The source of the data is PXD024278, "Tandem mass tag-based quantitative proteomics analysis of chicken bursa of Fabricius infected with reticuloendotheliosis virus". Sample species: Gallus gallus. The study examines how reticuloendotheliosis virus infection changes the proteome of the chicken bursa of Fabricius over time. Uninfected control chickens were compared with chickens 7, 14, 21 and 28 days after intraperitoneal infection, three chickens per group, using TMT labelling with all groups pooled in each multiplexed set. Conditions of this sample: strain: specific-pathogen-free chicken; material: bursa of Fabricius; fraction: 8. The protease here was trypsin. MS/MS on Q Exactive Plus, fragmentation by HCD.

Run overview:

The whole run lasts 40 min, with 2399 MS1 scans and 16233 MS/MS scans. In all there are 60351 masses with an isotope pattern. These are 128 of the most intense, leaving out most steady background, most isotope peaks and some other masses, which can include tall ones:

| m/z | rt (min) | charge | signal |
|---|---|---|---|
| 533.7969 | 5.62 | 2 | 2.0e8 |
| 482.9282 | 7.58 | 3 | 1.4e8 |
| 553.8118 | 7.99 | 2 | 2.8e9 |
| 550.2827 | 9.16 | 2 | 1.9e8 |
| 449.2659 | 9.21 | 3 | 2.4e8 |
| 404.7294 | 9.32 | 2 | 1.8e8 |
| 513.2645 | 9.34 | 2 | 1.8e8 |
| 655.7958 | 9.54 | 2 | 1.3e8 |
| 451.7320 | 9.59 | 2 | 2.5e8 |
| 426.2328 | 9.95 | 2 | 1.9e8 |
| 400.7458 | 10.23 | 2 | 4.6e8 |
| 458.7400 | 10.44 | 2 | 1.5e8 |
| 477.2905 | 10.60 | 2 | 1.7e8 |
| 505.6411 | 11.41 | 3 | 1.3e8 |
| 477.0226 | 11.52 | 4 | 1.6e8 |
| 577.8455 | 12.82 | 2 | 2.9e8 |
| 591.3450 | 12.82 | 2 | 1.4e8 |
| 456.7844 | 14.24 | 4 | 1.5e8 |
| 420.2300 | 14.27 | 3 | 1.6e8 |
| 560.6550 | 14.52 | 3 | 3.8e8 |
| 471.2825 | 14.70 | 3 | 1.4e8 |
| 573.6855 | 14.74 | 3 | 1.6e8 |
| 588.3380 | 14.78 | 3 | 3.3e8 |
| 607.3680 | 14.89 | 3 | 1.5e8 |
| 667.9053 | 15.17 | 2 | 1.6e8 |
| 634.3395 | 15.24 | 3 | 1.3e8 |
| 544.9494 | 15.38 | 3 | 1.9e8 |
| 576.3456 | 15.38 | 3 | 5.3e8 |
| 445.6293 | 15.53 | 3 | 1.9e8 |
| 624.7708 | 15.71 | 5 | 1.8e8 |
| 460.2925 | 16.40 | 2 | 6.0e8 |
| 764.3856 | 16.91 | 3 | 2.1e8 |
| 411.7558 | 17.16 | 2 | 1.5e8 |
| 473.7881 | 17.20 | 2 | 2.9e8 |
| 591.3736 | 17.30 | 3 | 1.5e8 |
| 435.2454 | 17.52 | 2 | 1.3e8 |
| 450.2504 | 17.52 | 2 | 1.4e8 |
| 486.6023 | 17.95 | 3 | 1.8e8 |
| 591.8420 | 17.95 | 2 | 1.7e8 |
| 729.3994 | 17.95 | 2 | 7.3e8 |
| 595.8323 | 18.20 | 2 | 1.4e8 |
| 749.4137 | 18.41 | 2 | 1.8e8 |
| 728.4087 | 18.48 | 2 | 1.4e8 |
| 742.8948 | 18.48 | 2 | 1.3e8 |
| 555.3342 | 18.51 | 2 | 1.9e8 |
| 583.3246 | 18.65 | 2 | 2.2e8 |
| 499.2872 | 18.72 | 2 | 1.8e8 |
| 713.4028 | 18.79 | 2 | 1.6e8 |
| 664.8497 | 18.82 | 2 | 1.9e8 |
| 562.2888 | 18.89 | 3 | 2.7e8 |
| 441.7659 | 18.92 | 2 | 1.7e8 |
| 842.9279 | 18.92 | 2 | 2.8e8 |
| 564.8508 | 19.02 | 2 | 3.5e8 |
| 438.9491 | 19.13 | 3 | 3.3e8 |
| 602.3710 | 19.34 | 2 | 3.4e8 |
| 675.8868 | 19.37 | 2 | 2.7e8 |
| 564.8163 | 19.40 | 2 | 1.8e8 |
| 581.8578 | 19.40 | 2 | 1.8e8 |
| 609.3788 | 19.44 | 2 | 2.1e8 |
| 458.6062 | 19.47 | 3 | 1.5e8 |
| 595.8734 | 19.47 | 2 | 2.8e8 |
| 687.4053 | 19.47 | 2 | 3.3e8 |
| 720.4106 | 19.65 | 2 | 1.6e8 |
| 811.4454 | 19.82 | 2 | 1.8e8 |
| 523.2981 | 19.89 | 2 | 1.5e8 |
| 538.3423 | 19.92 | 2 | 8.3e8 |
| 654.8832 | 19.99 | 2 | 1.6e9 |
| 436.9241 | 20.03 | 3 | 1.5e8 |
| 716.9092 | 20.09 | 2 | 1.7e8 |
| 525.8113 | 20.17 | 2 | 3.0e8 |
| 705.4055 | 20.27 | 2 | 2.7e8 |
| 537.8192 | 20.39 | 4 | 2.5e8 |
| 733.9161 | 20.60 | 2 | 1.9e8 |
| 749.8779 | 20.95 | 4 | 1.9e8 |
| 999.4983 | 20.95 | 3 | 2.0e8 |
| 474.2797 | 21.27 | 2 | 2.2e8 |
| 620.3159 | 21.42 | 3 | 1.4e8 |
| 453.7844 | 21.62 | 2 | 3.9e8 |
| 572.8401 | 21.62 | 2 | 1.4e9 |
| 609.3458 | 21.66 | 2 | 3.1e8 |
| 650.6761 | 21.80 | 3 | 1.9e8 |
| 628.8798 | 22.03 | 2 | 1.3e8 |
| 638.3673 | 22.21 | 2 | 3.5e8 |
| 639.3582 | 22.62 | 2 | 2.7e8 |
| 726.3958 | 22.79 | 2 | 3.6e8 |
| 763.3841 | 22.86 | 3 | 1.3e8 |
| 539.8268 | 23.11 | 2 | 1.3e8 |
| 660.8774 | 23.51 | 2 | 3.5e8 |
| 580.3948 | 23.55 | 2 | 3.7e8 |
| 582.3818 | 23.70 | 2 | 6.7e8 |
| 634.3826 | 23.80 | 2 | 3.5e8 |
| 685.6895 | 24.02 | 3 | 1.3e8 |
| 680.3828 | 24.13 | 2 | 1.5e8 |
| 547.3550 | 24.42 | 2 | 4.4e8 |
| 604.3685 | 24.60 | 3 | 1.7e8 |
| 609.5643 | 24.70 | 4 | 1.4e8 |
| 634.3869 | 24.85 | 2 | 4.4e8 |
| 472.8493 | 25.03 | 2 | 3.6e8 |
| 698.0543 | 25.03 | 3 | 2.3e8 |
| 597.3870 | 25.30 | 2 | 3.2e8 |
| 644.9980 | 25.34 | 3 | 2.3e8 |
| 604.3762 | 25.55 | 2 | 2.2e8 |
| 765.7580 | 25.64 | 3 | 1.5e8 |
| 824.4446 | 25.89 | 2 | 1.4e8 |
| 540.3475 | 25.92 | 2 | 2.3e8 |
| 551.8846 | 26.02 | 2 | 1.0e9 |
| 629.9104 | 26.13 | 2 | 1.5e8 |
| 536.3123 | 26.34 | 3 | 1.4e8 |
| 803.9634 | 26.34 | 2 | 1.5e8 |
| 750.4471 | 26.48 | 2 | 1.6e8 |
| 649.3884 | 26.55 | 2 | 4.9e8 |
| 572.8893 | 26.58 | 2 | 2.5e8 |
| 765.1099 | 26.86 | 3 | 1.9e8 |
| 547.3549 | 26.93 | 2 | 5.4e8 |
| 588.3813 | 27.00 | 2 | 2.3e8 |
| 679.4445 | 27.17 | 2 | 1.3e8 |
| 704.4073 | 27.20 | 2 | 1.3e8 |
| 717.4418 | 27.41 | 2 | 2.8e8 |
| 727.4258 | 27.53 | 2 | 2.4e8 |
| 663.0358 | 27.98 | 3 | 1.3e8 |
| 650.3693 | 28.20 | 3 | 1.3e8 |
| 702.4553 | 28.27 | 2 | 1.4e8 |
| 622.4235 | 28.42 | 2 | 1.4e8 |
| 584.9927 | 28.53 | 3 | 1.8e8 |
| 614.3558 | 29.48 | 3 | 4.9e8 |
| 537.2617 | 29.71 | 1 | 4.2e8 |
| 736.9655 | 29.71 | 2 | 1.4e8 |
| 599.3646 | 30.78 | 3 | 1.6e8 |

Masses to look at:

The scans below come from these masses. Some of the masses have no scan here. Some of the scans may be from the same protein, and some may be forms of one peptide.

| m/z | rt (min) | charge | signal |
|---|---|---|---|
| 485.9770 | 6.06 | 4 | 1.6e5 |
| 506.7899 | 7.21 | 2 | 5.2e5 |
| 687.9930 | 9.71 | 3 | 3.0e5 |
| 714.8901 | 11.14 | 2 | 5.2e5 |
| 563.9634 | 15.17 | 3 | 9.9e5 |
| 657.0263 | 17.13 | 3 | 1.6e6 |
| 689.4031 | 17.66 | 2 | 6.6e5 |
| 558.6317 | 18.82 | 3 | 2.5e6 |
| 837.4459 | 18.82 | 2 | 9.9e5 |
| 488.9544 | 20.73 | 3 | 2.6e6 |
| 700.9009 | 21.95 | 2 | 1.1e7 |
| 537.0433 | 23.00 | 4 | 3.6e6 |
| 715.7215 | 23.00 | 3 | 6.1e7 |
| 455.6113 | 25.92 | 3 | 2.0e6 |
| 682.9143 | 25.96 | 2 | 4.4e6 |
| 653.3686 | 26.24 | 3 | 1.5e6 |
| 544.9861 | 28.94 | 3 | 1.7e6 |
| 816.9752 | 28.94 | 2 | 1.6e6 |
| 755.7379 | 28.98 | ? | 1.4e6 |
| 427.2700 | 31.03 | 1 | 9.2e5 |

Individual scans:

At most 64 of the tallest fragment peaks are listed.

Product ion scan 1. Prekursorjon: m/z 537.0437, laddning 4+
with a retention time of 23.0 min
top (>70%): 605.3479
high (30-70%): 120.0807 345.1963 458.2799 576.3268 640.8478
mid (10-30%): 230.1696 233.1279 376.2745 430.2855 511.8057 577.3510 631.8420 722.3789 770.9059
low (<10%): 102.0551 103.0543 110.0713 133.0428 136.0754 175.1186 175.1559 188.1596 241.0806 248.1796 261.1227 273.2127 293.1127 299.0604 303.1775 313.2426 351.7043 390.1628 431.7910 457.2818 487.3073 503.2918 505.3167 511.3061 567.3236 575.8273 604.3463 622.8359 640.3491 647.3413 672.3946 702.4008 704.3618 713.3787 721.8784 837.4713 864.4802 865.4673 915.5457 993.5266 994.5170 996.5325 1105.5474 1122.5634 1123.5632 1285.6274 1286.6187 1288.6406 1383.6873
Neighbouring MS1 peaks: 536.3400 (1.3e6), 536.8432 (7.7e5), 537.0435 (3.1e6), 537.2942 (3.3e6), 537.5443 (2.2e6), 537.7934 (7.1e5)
Peptide: (tmt)-DLFPYEEC(cam)K(tmt)EK(tmt)
How sure: 0.99
Close rivals: none
Source protein: Heparin binding growth factor (HDGF, A0A8V1AE27)
Assigned peaks:
y1 376.27
y2 505.32
y3^2 431.79
y4^2 511.81
y5^2 576.33
y6^2 640.85
y7^2 722.38
y8^2 770.91
b1 345.20
b2 458.28
b3 605.35
b4 702.40
b5 865.47
y2-18 487.31
y4-17^2 503.29
y5-18^2 567.32
y6-18^2 631.84
y7-18^2 713.38
b7-18 1105.55
a2 430.29
a3 577.35
a5 837.47
int. PY-28 233.13
int. PY 261.12
int. YE 293.11
int. PYE 390.16
int. EC(cam)K(tmt) 647.34
imm. E 102.06
imm. F 120.08
imm. C(cam) 133.04
imm. Y 136.08
intact tag 230.17

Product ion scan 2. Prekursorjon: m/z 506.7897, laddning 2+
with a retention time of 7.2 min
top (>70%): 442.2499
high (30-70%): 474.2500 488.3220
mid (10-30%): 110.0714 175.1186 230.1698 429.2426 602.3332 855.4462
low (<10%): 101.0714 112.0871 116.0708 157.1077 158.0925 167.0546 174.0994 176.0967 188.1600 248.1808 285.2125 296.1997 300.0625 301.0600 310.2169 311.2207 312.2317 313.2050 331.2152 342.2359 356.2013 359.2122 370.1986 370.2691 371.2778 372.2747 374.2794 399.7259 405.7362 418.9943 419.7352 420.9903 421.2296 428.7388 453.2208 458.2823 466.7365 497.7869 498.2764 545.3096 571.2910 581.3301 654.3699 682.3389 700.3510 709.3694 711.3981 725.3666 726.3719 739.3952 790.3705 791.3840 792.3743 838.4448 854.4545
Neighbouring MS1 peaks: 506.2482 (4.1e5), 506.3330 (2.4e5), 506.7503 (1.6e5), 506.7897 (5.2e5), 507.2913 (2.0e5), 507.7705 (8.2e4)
Peptide: (tmt)-EVSGHVR
How sure: 0.75
Close rivals: other [0.25]
Source protein: SAFB-like transcription modulator (SLTM, A0A8V0ZSL6), if the peptide is right
Assigned peaks:
y1 175.12
y6 654.37
b1 359.21
b2 458.28
b3 545.31
b4 602.33
b5 739.40
b5^2 370.20
b6^2 419.74
y1-18 157.11
y1-17 158.09
a1 331.22
a5 711.40
precursor-18^2 497.79
precursor-17^2 498.28
imm. H 110.07
imm. R-17 112.09
intact tag 230.17

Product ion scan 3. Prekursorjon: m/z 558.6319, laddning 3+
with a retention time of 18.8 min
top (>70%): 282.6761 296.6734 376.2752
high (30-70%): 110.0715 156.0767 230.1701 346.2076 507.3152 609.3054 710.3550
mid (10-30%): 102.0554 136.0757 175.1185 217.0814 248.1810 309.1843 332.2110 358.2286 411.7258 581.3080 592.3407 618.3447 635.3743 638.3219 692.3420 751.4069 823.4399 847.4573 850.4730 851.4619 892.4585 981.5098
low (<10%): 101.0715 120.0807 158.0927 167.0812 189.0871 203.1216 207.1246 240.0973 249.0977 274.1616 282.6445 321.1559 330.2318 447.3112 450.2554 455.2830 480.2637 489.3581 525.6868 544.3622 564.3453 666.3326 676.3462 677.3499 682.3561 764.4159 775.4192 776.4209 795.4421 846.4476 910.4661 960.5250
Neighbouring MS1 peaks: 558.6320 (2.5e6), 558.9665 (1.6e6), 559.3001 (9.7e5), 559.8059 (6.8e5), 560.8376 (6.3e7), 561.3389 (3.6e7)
Peptide: (tmt)-YSETISEQMK(tmt)
How sure: 0.99
Close rivals: none
Source protein: Calpain 6 (CAPN6, A0A8V0YSC4)
Assigned peaks:
y1 376.28
y2 507.32
y3 635.37
y4 764.42
b2 480.26
b3 609.31
b4 710.36
b5 823.44
b6 910.47
y3-17 618.34
b4-18 692.34
b6-18 892.46
a3 581.31
a4 682.36
a5 795.44
imm. Q 101.07
imm. E 102.06
imm. Y 136.08
intact tag 230.17

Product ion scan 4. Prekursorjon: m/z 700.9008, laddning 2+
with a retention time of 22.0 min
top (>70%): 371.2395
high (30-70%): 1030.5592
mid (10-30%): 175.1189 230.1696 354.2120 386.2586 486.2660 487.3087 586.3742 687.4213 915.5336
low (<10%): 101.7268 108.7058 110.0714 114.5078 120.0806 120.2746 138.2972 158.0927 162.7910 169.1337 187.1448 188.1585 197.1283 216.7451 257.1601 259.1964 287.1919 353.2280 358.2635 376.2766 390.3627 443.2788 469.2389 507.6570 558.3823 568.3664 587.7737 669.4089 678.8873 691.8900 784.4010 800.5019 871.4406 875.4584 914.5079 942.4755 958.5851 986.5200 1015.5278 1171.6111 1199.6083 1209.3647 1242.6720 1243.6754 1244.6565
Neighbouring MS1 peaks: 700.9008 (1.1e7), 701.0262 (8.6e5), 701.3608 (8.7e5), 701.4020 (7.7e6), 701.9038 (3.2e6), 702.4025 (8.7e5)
Peptide: (tmt)-GVTVTIDDPVR
How sure: 0.99
Close rivals: none
Source protein: Apoptotic chromatin condensation inducer 1 (ACIN1, A0A8V0XM45)
Assigned peaks:
y1 175.12
y3 371.24
y4 486.27
b1 287.19
b2 386.26
b3 487.31
b4 586.37
b5 687.42
b6 800.50
b7 915.53
b8 1030.56
y1-17 158.09
y2-17 257.16
y3-18 353.23
y3-17 354.21
y4-17 469.24
b4-18 568.37
b5-18 669.41
a1 259.20
a2 358.26
a4 558.38
precursor-18^2 691.89
int. PV-28 169.13
int. PV 197.13
intact tag 230.17

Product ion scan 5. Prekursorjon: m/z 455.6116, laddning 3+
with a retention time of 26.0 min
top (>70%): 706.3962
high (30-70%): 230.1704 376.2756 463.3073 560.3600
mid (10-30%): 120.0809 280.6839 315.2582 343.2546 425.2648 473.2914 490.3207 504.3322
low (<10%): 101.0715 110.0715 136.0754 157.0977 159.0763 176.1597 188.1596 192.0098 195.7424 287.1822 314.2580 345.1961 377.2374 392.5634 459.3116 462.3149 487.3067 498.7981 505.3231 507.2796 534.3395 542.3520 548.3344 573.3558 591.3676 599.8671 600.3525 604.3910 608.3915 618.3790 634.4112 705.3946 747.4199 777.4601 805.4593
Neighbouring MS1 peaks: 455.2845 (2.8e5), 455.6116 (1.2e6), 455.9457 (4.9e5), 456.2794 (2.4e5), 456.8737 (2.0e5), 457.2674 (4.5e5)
Peptide: (tmt)-LFTDVPSK(tmt)
How sure: 0.99
Close rivals: none
Source protein: Calpain 6 (CAPN6, A0A8V0YSC4)
Assigned peaks:
y1 376.28
y2 463.31
y3 560.36
y3^2 280.68
b1 343.25
b2 490.32
b3 591.37
b4 706.40
b5 805.46
y3-18 542.35
b3-18 573.36
a1 315.26
imm. F 120.08
intact tag 230.17

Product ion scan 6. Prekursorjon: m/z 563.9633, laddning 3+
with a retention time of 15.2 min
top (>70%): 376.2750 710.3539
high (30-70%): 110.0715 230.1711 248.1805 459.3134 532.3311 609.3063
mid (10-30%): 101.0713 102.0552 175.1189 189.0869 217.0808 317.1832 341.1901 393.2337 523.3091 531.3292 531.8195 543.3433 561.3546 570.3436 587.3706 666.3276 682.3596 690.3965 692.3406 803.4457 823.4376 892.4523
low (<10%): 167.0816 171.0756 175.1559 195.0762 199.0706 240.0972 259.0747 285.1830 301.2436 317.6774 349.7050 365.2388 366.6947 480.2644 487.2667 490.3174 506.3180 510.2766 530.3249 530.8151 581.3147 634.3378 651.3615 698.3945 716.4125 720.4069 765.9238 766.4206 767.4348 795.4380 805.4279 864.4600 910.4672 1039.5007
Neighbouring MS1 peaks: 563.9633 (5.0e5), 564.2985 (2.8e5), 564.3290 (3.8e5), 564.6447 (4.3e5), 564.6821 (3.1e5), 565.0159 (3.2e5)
Against scan 3, the neutral mass is about 15.99 Da heavier. The peaks in common include that scan's b2, b3, b4, b5, b6 and y1. Shifted by that mass: scan 3's y2 to 523.31, y3 to 651.36.
Peptide: (tmt)-YSETISEQM(ox)K(tmt)
How sure: 0.99
Close rivals: none
Source protein: Calpain 6 (CAPN6, A0A8V0YSC4)
Assigned peaks:
y1 376.28
y2 523.31
y3 651.36
b1 393.23
b2 480.26
b3 609.31
b4 710.35
b5 823.44
b6 910.47
y2-64 459.31
y3-64 587.37
y3-17 634.34
y3-17^2 317.68
y4-64 716.41
y5-64 803.45
b4-18 692.34
b5-18 805.43
b6-18 892.45
a1 365.24
a3 581.31
a4 682.36
a5 795.44
imm. Q 101.07
imm. E 102.06
intact tag 230.17

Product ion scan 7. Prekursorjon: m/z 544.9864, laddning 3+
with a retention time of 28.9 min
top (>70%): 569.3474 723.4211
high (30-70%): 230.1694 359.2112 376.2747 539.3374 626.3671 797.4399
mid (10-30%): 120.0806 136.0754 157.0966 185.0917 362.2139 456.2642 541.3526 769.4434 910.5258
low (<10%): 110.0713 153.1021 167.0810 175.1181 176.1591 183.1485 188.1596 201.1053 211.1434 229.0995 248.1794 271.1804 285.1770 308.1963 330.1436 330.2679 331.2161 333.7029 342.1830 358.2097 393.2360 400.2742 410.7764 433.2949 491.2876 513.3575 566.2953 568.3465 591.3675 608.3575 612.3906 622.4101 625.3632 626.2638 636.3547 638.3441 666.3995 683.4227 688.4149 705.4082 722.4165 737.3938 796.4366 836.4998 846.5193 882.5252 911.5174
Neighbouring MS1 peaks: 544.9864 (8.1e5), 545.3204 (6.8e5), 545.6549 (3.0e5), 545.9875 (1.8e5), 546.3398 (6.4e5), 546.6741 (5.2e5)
Peptide: (tmt)-EPLPMLPSYK(tmt)
How sure: 0.99
Close rivals: none
Source protein: DNA topoisomerase 2-alpha (TOP2A, O42130)
Assigned peaks:
y1 376.27
y2 539.34
y3 626.37
y4 723.42
y4^2 362.21
y5 836.50
b1 359.21
b2 456.26
b3 569.35
b4 666.40
b5 797.44
b6 910.53
y3-18 608.36
y4-18 705.41
a1 331.22
a3 541.35
a5 769.44
a6 882.53
int. PS-28 157.10
int. PS-18 167.08
int. PL-28 183.15
int. PS 185.09
int. PM-28 201.11
int. PL 211.14
int. PM 229.10
int. PLP 308.20
int. LPM 342.18
imm. Y 136.08
intact tag 230.17

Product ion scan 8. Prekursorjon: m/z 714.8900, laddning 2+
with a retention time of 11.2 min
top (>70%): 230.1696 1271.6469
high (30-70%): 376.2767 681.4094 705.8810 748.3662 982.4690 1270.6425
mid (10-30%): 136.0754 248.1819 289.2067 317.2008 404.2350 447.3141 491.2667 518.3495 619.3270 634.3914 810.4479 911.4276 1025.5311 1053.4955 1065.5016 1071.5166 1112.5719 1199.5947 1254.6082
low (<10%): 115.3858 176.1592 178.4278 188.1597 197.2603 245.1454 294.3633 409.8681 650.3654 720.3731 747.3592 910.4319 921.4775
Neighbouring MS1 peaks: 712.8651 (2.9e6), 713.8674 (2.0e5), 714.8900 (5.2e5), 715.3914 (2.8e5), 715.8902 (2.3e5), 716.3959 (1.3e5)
Peptide: (tmt)-SSSQEYAAK(tmt)
How sure: 0.99
Close rivals: none
Source protein: a variant or close relative of Calcium/calmodulin-dependent protein kinase type II delta chain (CAMK2D, Q5ZKI0)
Assigned peaks:
y1 376.28
y2 447.31
y3 518.35
y4 681.41
y5 810.45
y7 1025.53
y8 1112.57
b1 317.20
b2 404.24
b3 491.27
b4 619.33
b5 748.37
b6 911.43
b7 982.47
b8 1053.50
y6-17 921.48
a1 289.21
a5 720.37
precursor-18^2 705.88
imm. Y 136.08
intact tag 230.17

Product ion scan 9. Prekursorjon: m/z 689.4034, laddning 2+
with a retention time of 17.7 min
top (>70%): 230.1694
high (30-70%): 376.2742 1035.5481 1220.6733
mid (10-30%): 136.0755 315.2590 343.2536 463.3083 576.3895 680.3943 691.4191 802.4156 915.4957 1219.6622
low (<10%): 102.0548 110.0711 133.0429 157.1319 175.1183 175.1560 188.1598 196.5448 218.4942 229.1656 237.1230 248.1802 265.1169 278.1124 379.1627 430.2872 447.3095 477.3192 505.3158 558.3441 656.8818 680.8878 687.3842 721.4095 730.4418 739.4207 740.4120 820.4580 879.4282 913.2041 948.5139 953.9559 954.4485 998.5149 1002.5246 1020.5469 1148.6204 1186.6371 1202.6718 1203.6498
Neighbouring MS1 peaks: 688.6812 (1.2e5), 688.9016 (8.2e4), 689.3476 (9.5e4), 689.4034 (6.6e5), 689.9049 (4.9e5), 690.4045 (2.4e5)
Peptide: (tmt)-ISQEDLSK(tmt)
How sure: 0.99
Close rivals: none
Source protein: Heat shock factor protein 2 (HSF2, P38530)
Assigned peaks:
y1 376.27
y2 463.31
y3 576.39
y4 691.42
y5 820.46
y6 948.51
y7 1035.55
b1 343.25
b2 430.29
b3 558.34
b4 687.38
b5 802.42
b6 915.50
b7 1002.52
a1 315.26
precursor-18^2 680.39
precursor-17^2 680.89
imm. E 102.05
intact tag 230.17

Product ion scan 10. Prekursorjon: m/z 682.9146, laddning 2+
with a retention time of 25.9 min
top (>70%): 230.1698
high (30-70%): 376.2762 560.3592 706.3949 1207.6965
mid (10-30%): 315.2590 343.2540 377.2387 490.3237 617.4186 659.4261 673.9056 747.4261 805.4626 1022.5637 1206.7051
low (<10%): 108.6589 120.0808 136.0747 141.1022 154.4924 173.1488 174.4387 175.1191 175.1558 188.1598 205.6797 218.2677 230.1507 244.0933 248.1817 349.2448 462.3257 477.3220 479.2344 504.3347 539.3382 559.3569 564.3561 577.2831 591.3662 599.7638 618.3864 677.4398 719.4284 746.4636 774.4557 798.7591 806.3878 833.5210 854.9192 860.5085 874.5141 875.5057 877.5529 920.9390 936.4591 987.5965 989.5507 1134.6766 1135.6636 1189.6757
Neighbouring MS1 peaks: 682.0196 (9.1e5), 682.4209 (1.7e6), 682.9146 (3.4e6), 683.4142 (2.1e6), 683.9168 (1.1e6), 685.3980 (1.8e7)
The same neutral mass as scan 5, at another charge and at about the same time. Shared peaks include that scan's b1, b2, b3, b4, b5, y1 and y3.
Peptide: (tmt)-LFTDVPSK(tmt)
How sure: 0.99
Close rivals: none
Source protein: Calpain 6 (CAPN6, A0A8V0YSC4)
Assigned peaks:
y1 376.28
y3 560.36
y4 659.43
y5 774.46
y6 875.51
y7 1022.56
b1 343.25
b2 490.32
b3 591.37
b4 706.39
b5 805.46
b7 989.55
a1 315.26
a2 462.33
precursor-18^2 673.91
imm. F 120.08
intact tag 230.17

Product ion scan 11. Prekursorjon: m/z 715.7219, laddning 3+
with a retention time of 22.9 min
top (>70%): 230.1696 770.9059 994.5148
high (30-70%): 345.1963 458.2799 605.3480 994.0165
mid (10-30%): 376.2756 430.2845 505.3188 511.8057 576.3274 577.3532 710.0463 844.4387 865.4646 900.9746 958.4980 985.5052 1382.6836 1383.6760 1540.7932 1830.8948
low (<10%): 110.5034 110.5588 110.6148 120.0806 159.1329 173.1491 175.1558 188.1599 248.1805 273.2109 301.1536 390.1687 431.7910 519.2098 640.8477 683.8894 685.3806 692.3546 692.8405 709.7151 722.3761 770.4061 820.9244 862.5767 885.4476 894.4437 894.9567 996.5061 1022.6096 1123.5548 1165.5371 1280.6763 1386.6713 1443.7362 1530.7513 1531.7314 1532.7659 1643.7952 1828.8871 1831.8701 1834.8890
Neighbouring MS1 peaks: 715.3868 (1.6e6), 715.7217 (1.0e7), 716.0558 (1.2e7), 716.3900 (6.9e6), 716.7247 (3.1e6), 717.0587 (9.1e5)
The same neutral mass as scan 1, in a different charge state and at about the same time. Shared peaks include that scan's y1, y2, y3^2, y4^2, y5^2, y6^2, y7^2 and y8^2.
Peptide: (tmt)-DLFPYEEC(cam)K(tmt)EK(tmt)
How sure: 0.99
Close rivals: none
Source protein: Heparin binding growth factor (HDGF, A0A8V1AE27)
Assigned peaks:
y1 376.28
y2 505.32
y3 862.58
y3^2 431.79
y4 1022.61
y4^2 511.81
y5^2 576.33
y6 1280.68
y6^2 640.85
y7 1443.74
y7^2 722.38
y8 1540.79
y8^2 770.91
y9^2 844.44
y10^2 900.97
b1 345.20
b2 458.28
b3 605.35
b5 865.46
b6 994.51
b7 1123.55
b9^2 820.92
b10^2 885.45
a2 430.28
a3 577.35
precursor-18^3 709.72
precursor-17^3 710.05
int. PYEE 519.21
imm. F 120.08
intact tag 230.17

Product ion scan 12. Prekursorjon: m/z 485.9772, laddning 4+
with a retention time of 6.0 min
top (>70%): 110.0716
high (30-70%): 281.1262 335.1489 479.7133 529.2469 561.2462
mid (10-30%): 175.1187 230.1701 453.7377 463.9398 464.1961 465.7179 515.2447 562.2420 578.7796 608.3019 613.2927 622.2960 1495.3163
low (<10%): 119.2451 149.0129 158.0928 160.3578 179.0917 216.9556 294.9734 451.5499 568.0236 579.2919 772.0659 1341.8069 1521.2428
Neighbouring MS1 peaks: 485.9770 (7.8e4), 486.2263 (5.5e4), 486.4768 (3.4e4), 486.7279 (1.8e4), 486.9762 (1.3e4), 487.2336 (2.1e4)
Peptide: (tmt)-C(cam)RDC(cam)HVVSHPEC(cam)R
How sure: 0.99
Close rivals: none
Source protein: Rac GTPase-activating protein 1 (RACGAP1, A0A8V0ZZZ3)
Assigned peaks:
y1 175.12
y2 335.15
y3 464.20
y4 561.25
y4^2 281.13
b5^2 479.71
b6^2 529.25
b7^2 578.78
b8^2 622.30
y1-17 158.09
b8-18^2 613.29
imm. H 110.07
intact tag 230.17

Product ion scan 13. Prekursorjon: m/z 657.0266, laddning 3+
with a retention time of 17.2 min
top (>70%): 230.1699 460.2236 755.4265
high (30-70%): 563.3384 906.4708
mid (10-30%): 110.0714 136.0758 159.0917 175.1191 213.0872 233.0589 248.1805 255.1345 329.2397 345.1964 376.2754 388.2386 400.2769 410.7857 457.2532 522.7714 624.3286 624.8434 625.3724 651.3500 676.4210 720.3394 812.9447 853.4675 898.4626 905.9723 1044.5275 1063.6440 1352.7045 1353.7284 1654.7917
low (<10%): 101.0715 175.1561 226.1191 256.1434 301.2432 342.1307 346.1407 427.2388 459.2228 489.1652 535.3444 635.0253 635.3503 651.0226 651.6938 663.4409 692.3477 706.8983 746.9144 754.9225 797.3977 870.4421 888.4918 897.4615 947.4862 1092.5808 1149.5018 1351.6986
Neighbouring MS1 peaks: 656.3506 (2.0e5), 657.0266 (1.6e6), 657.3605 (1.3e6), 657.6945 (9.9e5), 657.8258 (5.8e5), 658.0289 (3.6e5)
Peptide: (tmt)-DDPYWNESK(tmt)K(tmt)
How sure: 0.99
Close rivals: none
Source protein: SAFB-like transcription modulator (SLTM, A0A8V0ZSL6)
Assigned peaks:
y1 376.28
y3^2 410.79
y5 1063.64
y6^2 625.37
y7^2 706.90
y8^2 755.43
y9^2 812.94
b1 345.20
b2 460.22
b4 720.34
b7 1149.50
b9^2 797.40
y8-17^2 746.91
a4 692.35
precursor-18^3 651.02
precursor-17^3 651.35
imm. Y 136.08
imm. W 159.09
intact tag 230.17

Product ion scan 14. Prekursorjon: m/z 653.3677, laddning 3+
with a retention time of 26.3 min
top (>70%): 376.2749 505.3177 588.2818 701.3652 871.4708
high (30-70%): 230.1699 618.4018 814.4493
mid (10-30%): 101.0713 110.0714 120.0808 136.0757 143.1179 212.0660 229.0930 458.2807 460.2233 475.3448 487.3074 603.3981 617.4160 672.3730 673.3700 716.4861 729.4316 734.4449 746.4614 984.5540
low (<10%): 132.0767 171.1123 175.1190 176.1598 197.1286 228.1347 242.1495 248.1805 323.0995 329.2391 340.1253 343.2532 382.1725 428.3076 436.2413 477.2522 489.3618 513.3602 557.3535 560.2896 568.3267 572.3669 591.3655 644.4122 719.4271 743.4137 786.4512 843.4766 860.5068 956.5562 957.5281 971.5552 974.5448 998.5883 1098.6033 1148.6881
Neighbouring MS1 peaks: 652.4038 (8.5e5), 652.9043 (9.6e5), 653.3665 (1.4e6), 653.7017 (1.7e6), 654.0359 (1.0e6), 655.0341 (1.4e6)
Peptide: (tmt)-DDQILGLNNQLEK(tmt)
How sure: 0.99
Close rivals: none
Source protein: TBC1 domain family member 2B (TBC1D2B, A0A8V0ZS67)
Assigned peaks:
y1 376.27
y2 505.32
y3 618.40
y4 746.46
y5 860.51
y6 974.54
b2 460.22
b3 588.28
b4 701.37
b5 814.45
b6 871.47
b7 984.55
b8 1098.60
y2-18 487.31
y4-17 729.43
y5-17 843.48
a3 560.29
a4 673.37
a5 786.45
a7 956.56
int. LG-28 143.12
int. LG 171.11
int. LN 228.13
int. NN 229.09
int. QI 242.15
imm. Q 101.07
intact tag 230.17

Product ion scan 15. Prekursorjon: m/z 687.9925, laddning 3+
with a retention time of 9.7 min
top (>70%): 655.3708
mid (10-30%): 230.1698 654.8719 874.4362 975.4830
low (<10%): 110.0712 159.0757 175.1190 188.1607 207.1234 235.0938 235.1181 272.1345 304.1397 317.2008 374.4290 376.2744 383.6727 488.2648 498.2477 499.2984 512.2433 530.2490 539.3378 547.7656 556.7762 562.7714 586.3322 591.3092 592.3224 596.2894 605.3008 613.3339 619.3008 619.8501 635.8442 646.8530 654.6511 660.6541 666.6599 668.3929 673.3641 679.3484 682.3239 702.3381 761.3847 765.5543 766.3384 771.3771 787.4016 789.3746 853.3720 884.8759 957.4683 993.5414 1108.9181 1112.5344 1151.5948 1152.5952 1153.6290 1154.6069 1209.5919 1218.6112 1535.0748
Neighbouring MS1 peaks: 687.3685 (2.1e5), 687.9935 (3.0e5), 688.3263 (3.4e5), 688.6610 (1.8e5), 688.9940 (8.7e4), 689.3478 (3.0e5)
Peptide: (tmt)-GGSGMM(ox)SPHTSNSSPINR
How sure: 0.95
Close rivals: none
Source protein: SAFB-like transcription modulator (SLTM, A0A8V0ZSL6)
Assigned peaks:
y1 175.12
y4 499.30
y5 586.33
y6 673.36
y7 787.40
y8 874.44
y9 975.48
y10 1112.53
y10^2 556.78
y11 1209.59
y11^2 605.30
b4 488.26
b5 619.30
b6 766.34
b7 853.37
y2-17 272.13
y9-18 957.47
y10-18^2 547.77
y11-18^2 596.29
b6-64 702.34
b7-64 789.37
a5 591.31
precursor-64^3 666.66
precursor-17^3 682.32
imm. H 110.07
intact tag 230.17

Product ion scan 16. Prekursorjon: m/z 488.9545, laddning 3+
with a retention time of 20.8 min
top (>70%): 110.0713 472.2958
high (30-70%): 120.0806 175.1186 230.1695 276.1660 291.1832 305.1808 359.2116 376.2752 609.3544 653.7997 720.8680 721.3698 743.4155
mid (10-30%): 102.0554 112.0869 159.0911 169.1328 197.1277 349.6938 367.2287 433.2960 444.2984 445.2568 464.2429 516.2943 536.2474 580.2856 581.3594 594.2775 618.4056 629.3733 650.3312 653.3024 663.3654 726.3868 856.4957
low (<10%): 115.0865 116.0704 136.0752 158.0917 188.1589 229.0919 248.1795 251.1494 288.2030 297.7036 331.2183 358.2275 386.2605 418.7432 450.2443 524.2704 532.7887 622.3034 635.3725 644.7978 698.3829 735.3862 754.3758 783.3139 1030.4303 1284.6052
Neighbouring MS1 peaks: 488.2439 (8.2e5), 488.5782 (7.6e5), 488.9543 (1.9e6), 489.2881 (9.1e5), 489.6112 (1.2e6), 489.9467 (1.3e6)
Peptide: (tmt)-ELHLNNNLLR
How sure: 0.99
Close rivals: none
Source protein: poly(A)-specific ribonuclease (CNOT6, A0A8V0YRF3)
Assigned peaks:
y1 175.12
y2 288.20
y5 629.37
y6 743.42
y7 856.50
b1 359.21
b2 472.30
b3 609.35
b3^2 305.18
b5^2 418.74
b7^2 532.79
y1-17 158.09
y6-17 726.39
b7-17^2 524.27
a1 331.22
a2 444.30
a3 581.36
int. NN 229.09
int. LH 251.15
imm. E 102.06
imm. H 110.07
imm. R-17 112.09
intact tag 230.17

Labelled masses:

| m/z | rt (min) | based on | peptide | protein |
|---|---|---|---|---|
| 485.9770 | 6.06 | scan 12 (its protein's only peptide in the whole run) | (tmt)-C(cam)RDC(cam)HVVSHPEC(cam)R | RACGAP1 (rests on one peptide) |
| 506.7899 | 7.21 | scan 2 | (tmt)-EVSGHVR (uncertain) | SLTM, if the peptide is right |
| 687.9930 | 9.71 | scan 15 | (tmt)-GGSGMM(ox)SPHTSNSSPINR | SLTM |
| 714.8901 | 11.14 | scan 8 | (tmt)-SSSQEYAAK(tmt) | a variant or close relative of CAMK2D |
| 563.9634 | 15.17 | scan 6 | (tmt)-YSETISEQM(ox)K(tmt) | CAPN6 |
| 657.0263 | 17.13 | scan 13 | (tmt)-DDPYWNESK(tmt)K(tmt) | SLTM |
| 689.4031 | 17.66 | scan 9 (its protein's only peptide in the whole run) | (tmt)-ISQEDLSK(tmt) | HSF2 (rests on one peptide) |
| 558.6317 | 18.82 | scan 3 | (tmt)-YSETISEQMK(tmt) | CAPN6 |
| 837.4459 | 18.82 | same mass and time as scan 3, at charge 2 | (tmt)-YSETISEQMK(tmt) | CAPN6 |
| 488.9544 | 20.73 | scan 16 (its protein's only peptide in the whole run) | (tmt)-ELHLNNNLLR | CNOT6 (rests on one peptide) |
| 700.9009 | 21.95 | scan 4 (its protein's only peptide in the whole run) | (tmt)-GVTVTIDDPVR | ACIN1 (rests on one peptide) |
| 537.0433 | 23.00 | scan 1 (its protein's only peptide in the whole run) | (tmt)-DLFPYEEC(cam)K(tmt)EK(tmt) | HDGF (rests on one peptide) |
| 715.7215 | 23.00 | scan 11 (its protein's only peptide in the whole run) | (tmt)-DLFPYEEC(cam)K(tmt)EK(tmt) | HDGF (rests on one peptide) |
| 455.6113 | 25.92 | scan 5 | (tmt)-LFTDVPSK(tmt) | CAPN6 |
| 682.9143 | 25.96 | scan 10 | (tmt)-LFTDVPSK(tmt) | CAPN6 |
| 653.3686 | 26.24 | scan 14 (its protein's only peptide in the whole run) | (tmt)-DDQILGLNNQLEK(tmt) | TBC1D2B (rests on one peptide) |
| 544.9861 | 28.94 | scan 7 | (tmt)-EPLPMLPSYK(tmt) | TOP2A |
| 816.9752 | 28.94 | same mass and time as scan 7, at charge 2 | (tmt)-EPLPMLPSYK(tmt) | TOP2A |
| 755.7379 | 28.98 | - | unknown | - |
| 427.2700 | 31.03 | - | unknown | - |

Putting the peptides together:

- Scans 3, 5, 6 and 10: 2 peptides of Calpain 6 (CAPN6, A0A8V0YSC4). These scans cover residues 204-213 and 489-496 of its 644 residues.
- Scans 13 and 15: 2 peptides of SAFB-like transcription modulator (SLTM, A0A8V0ZSL6). These scans cover residues 742-751 and 991-1008 of its 1036 residues. Scan 2 may belong here too.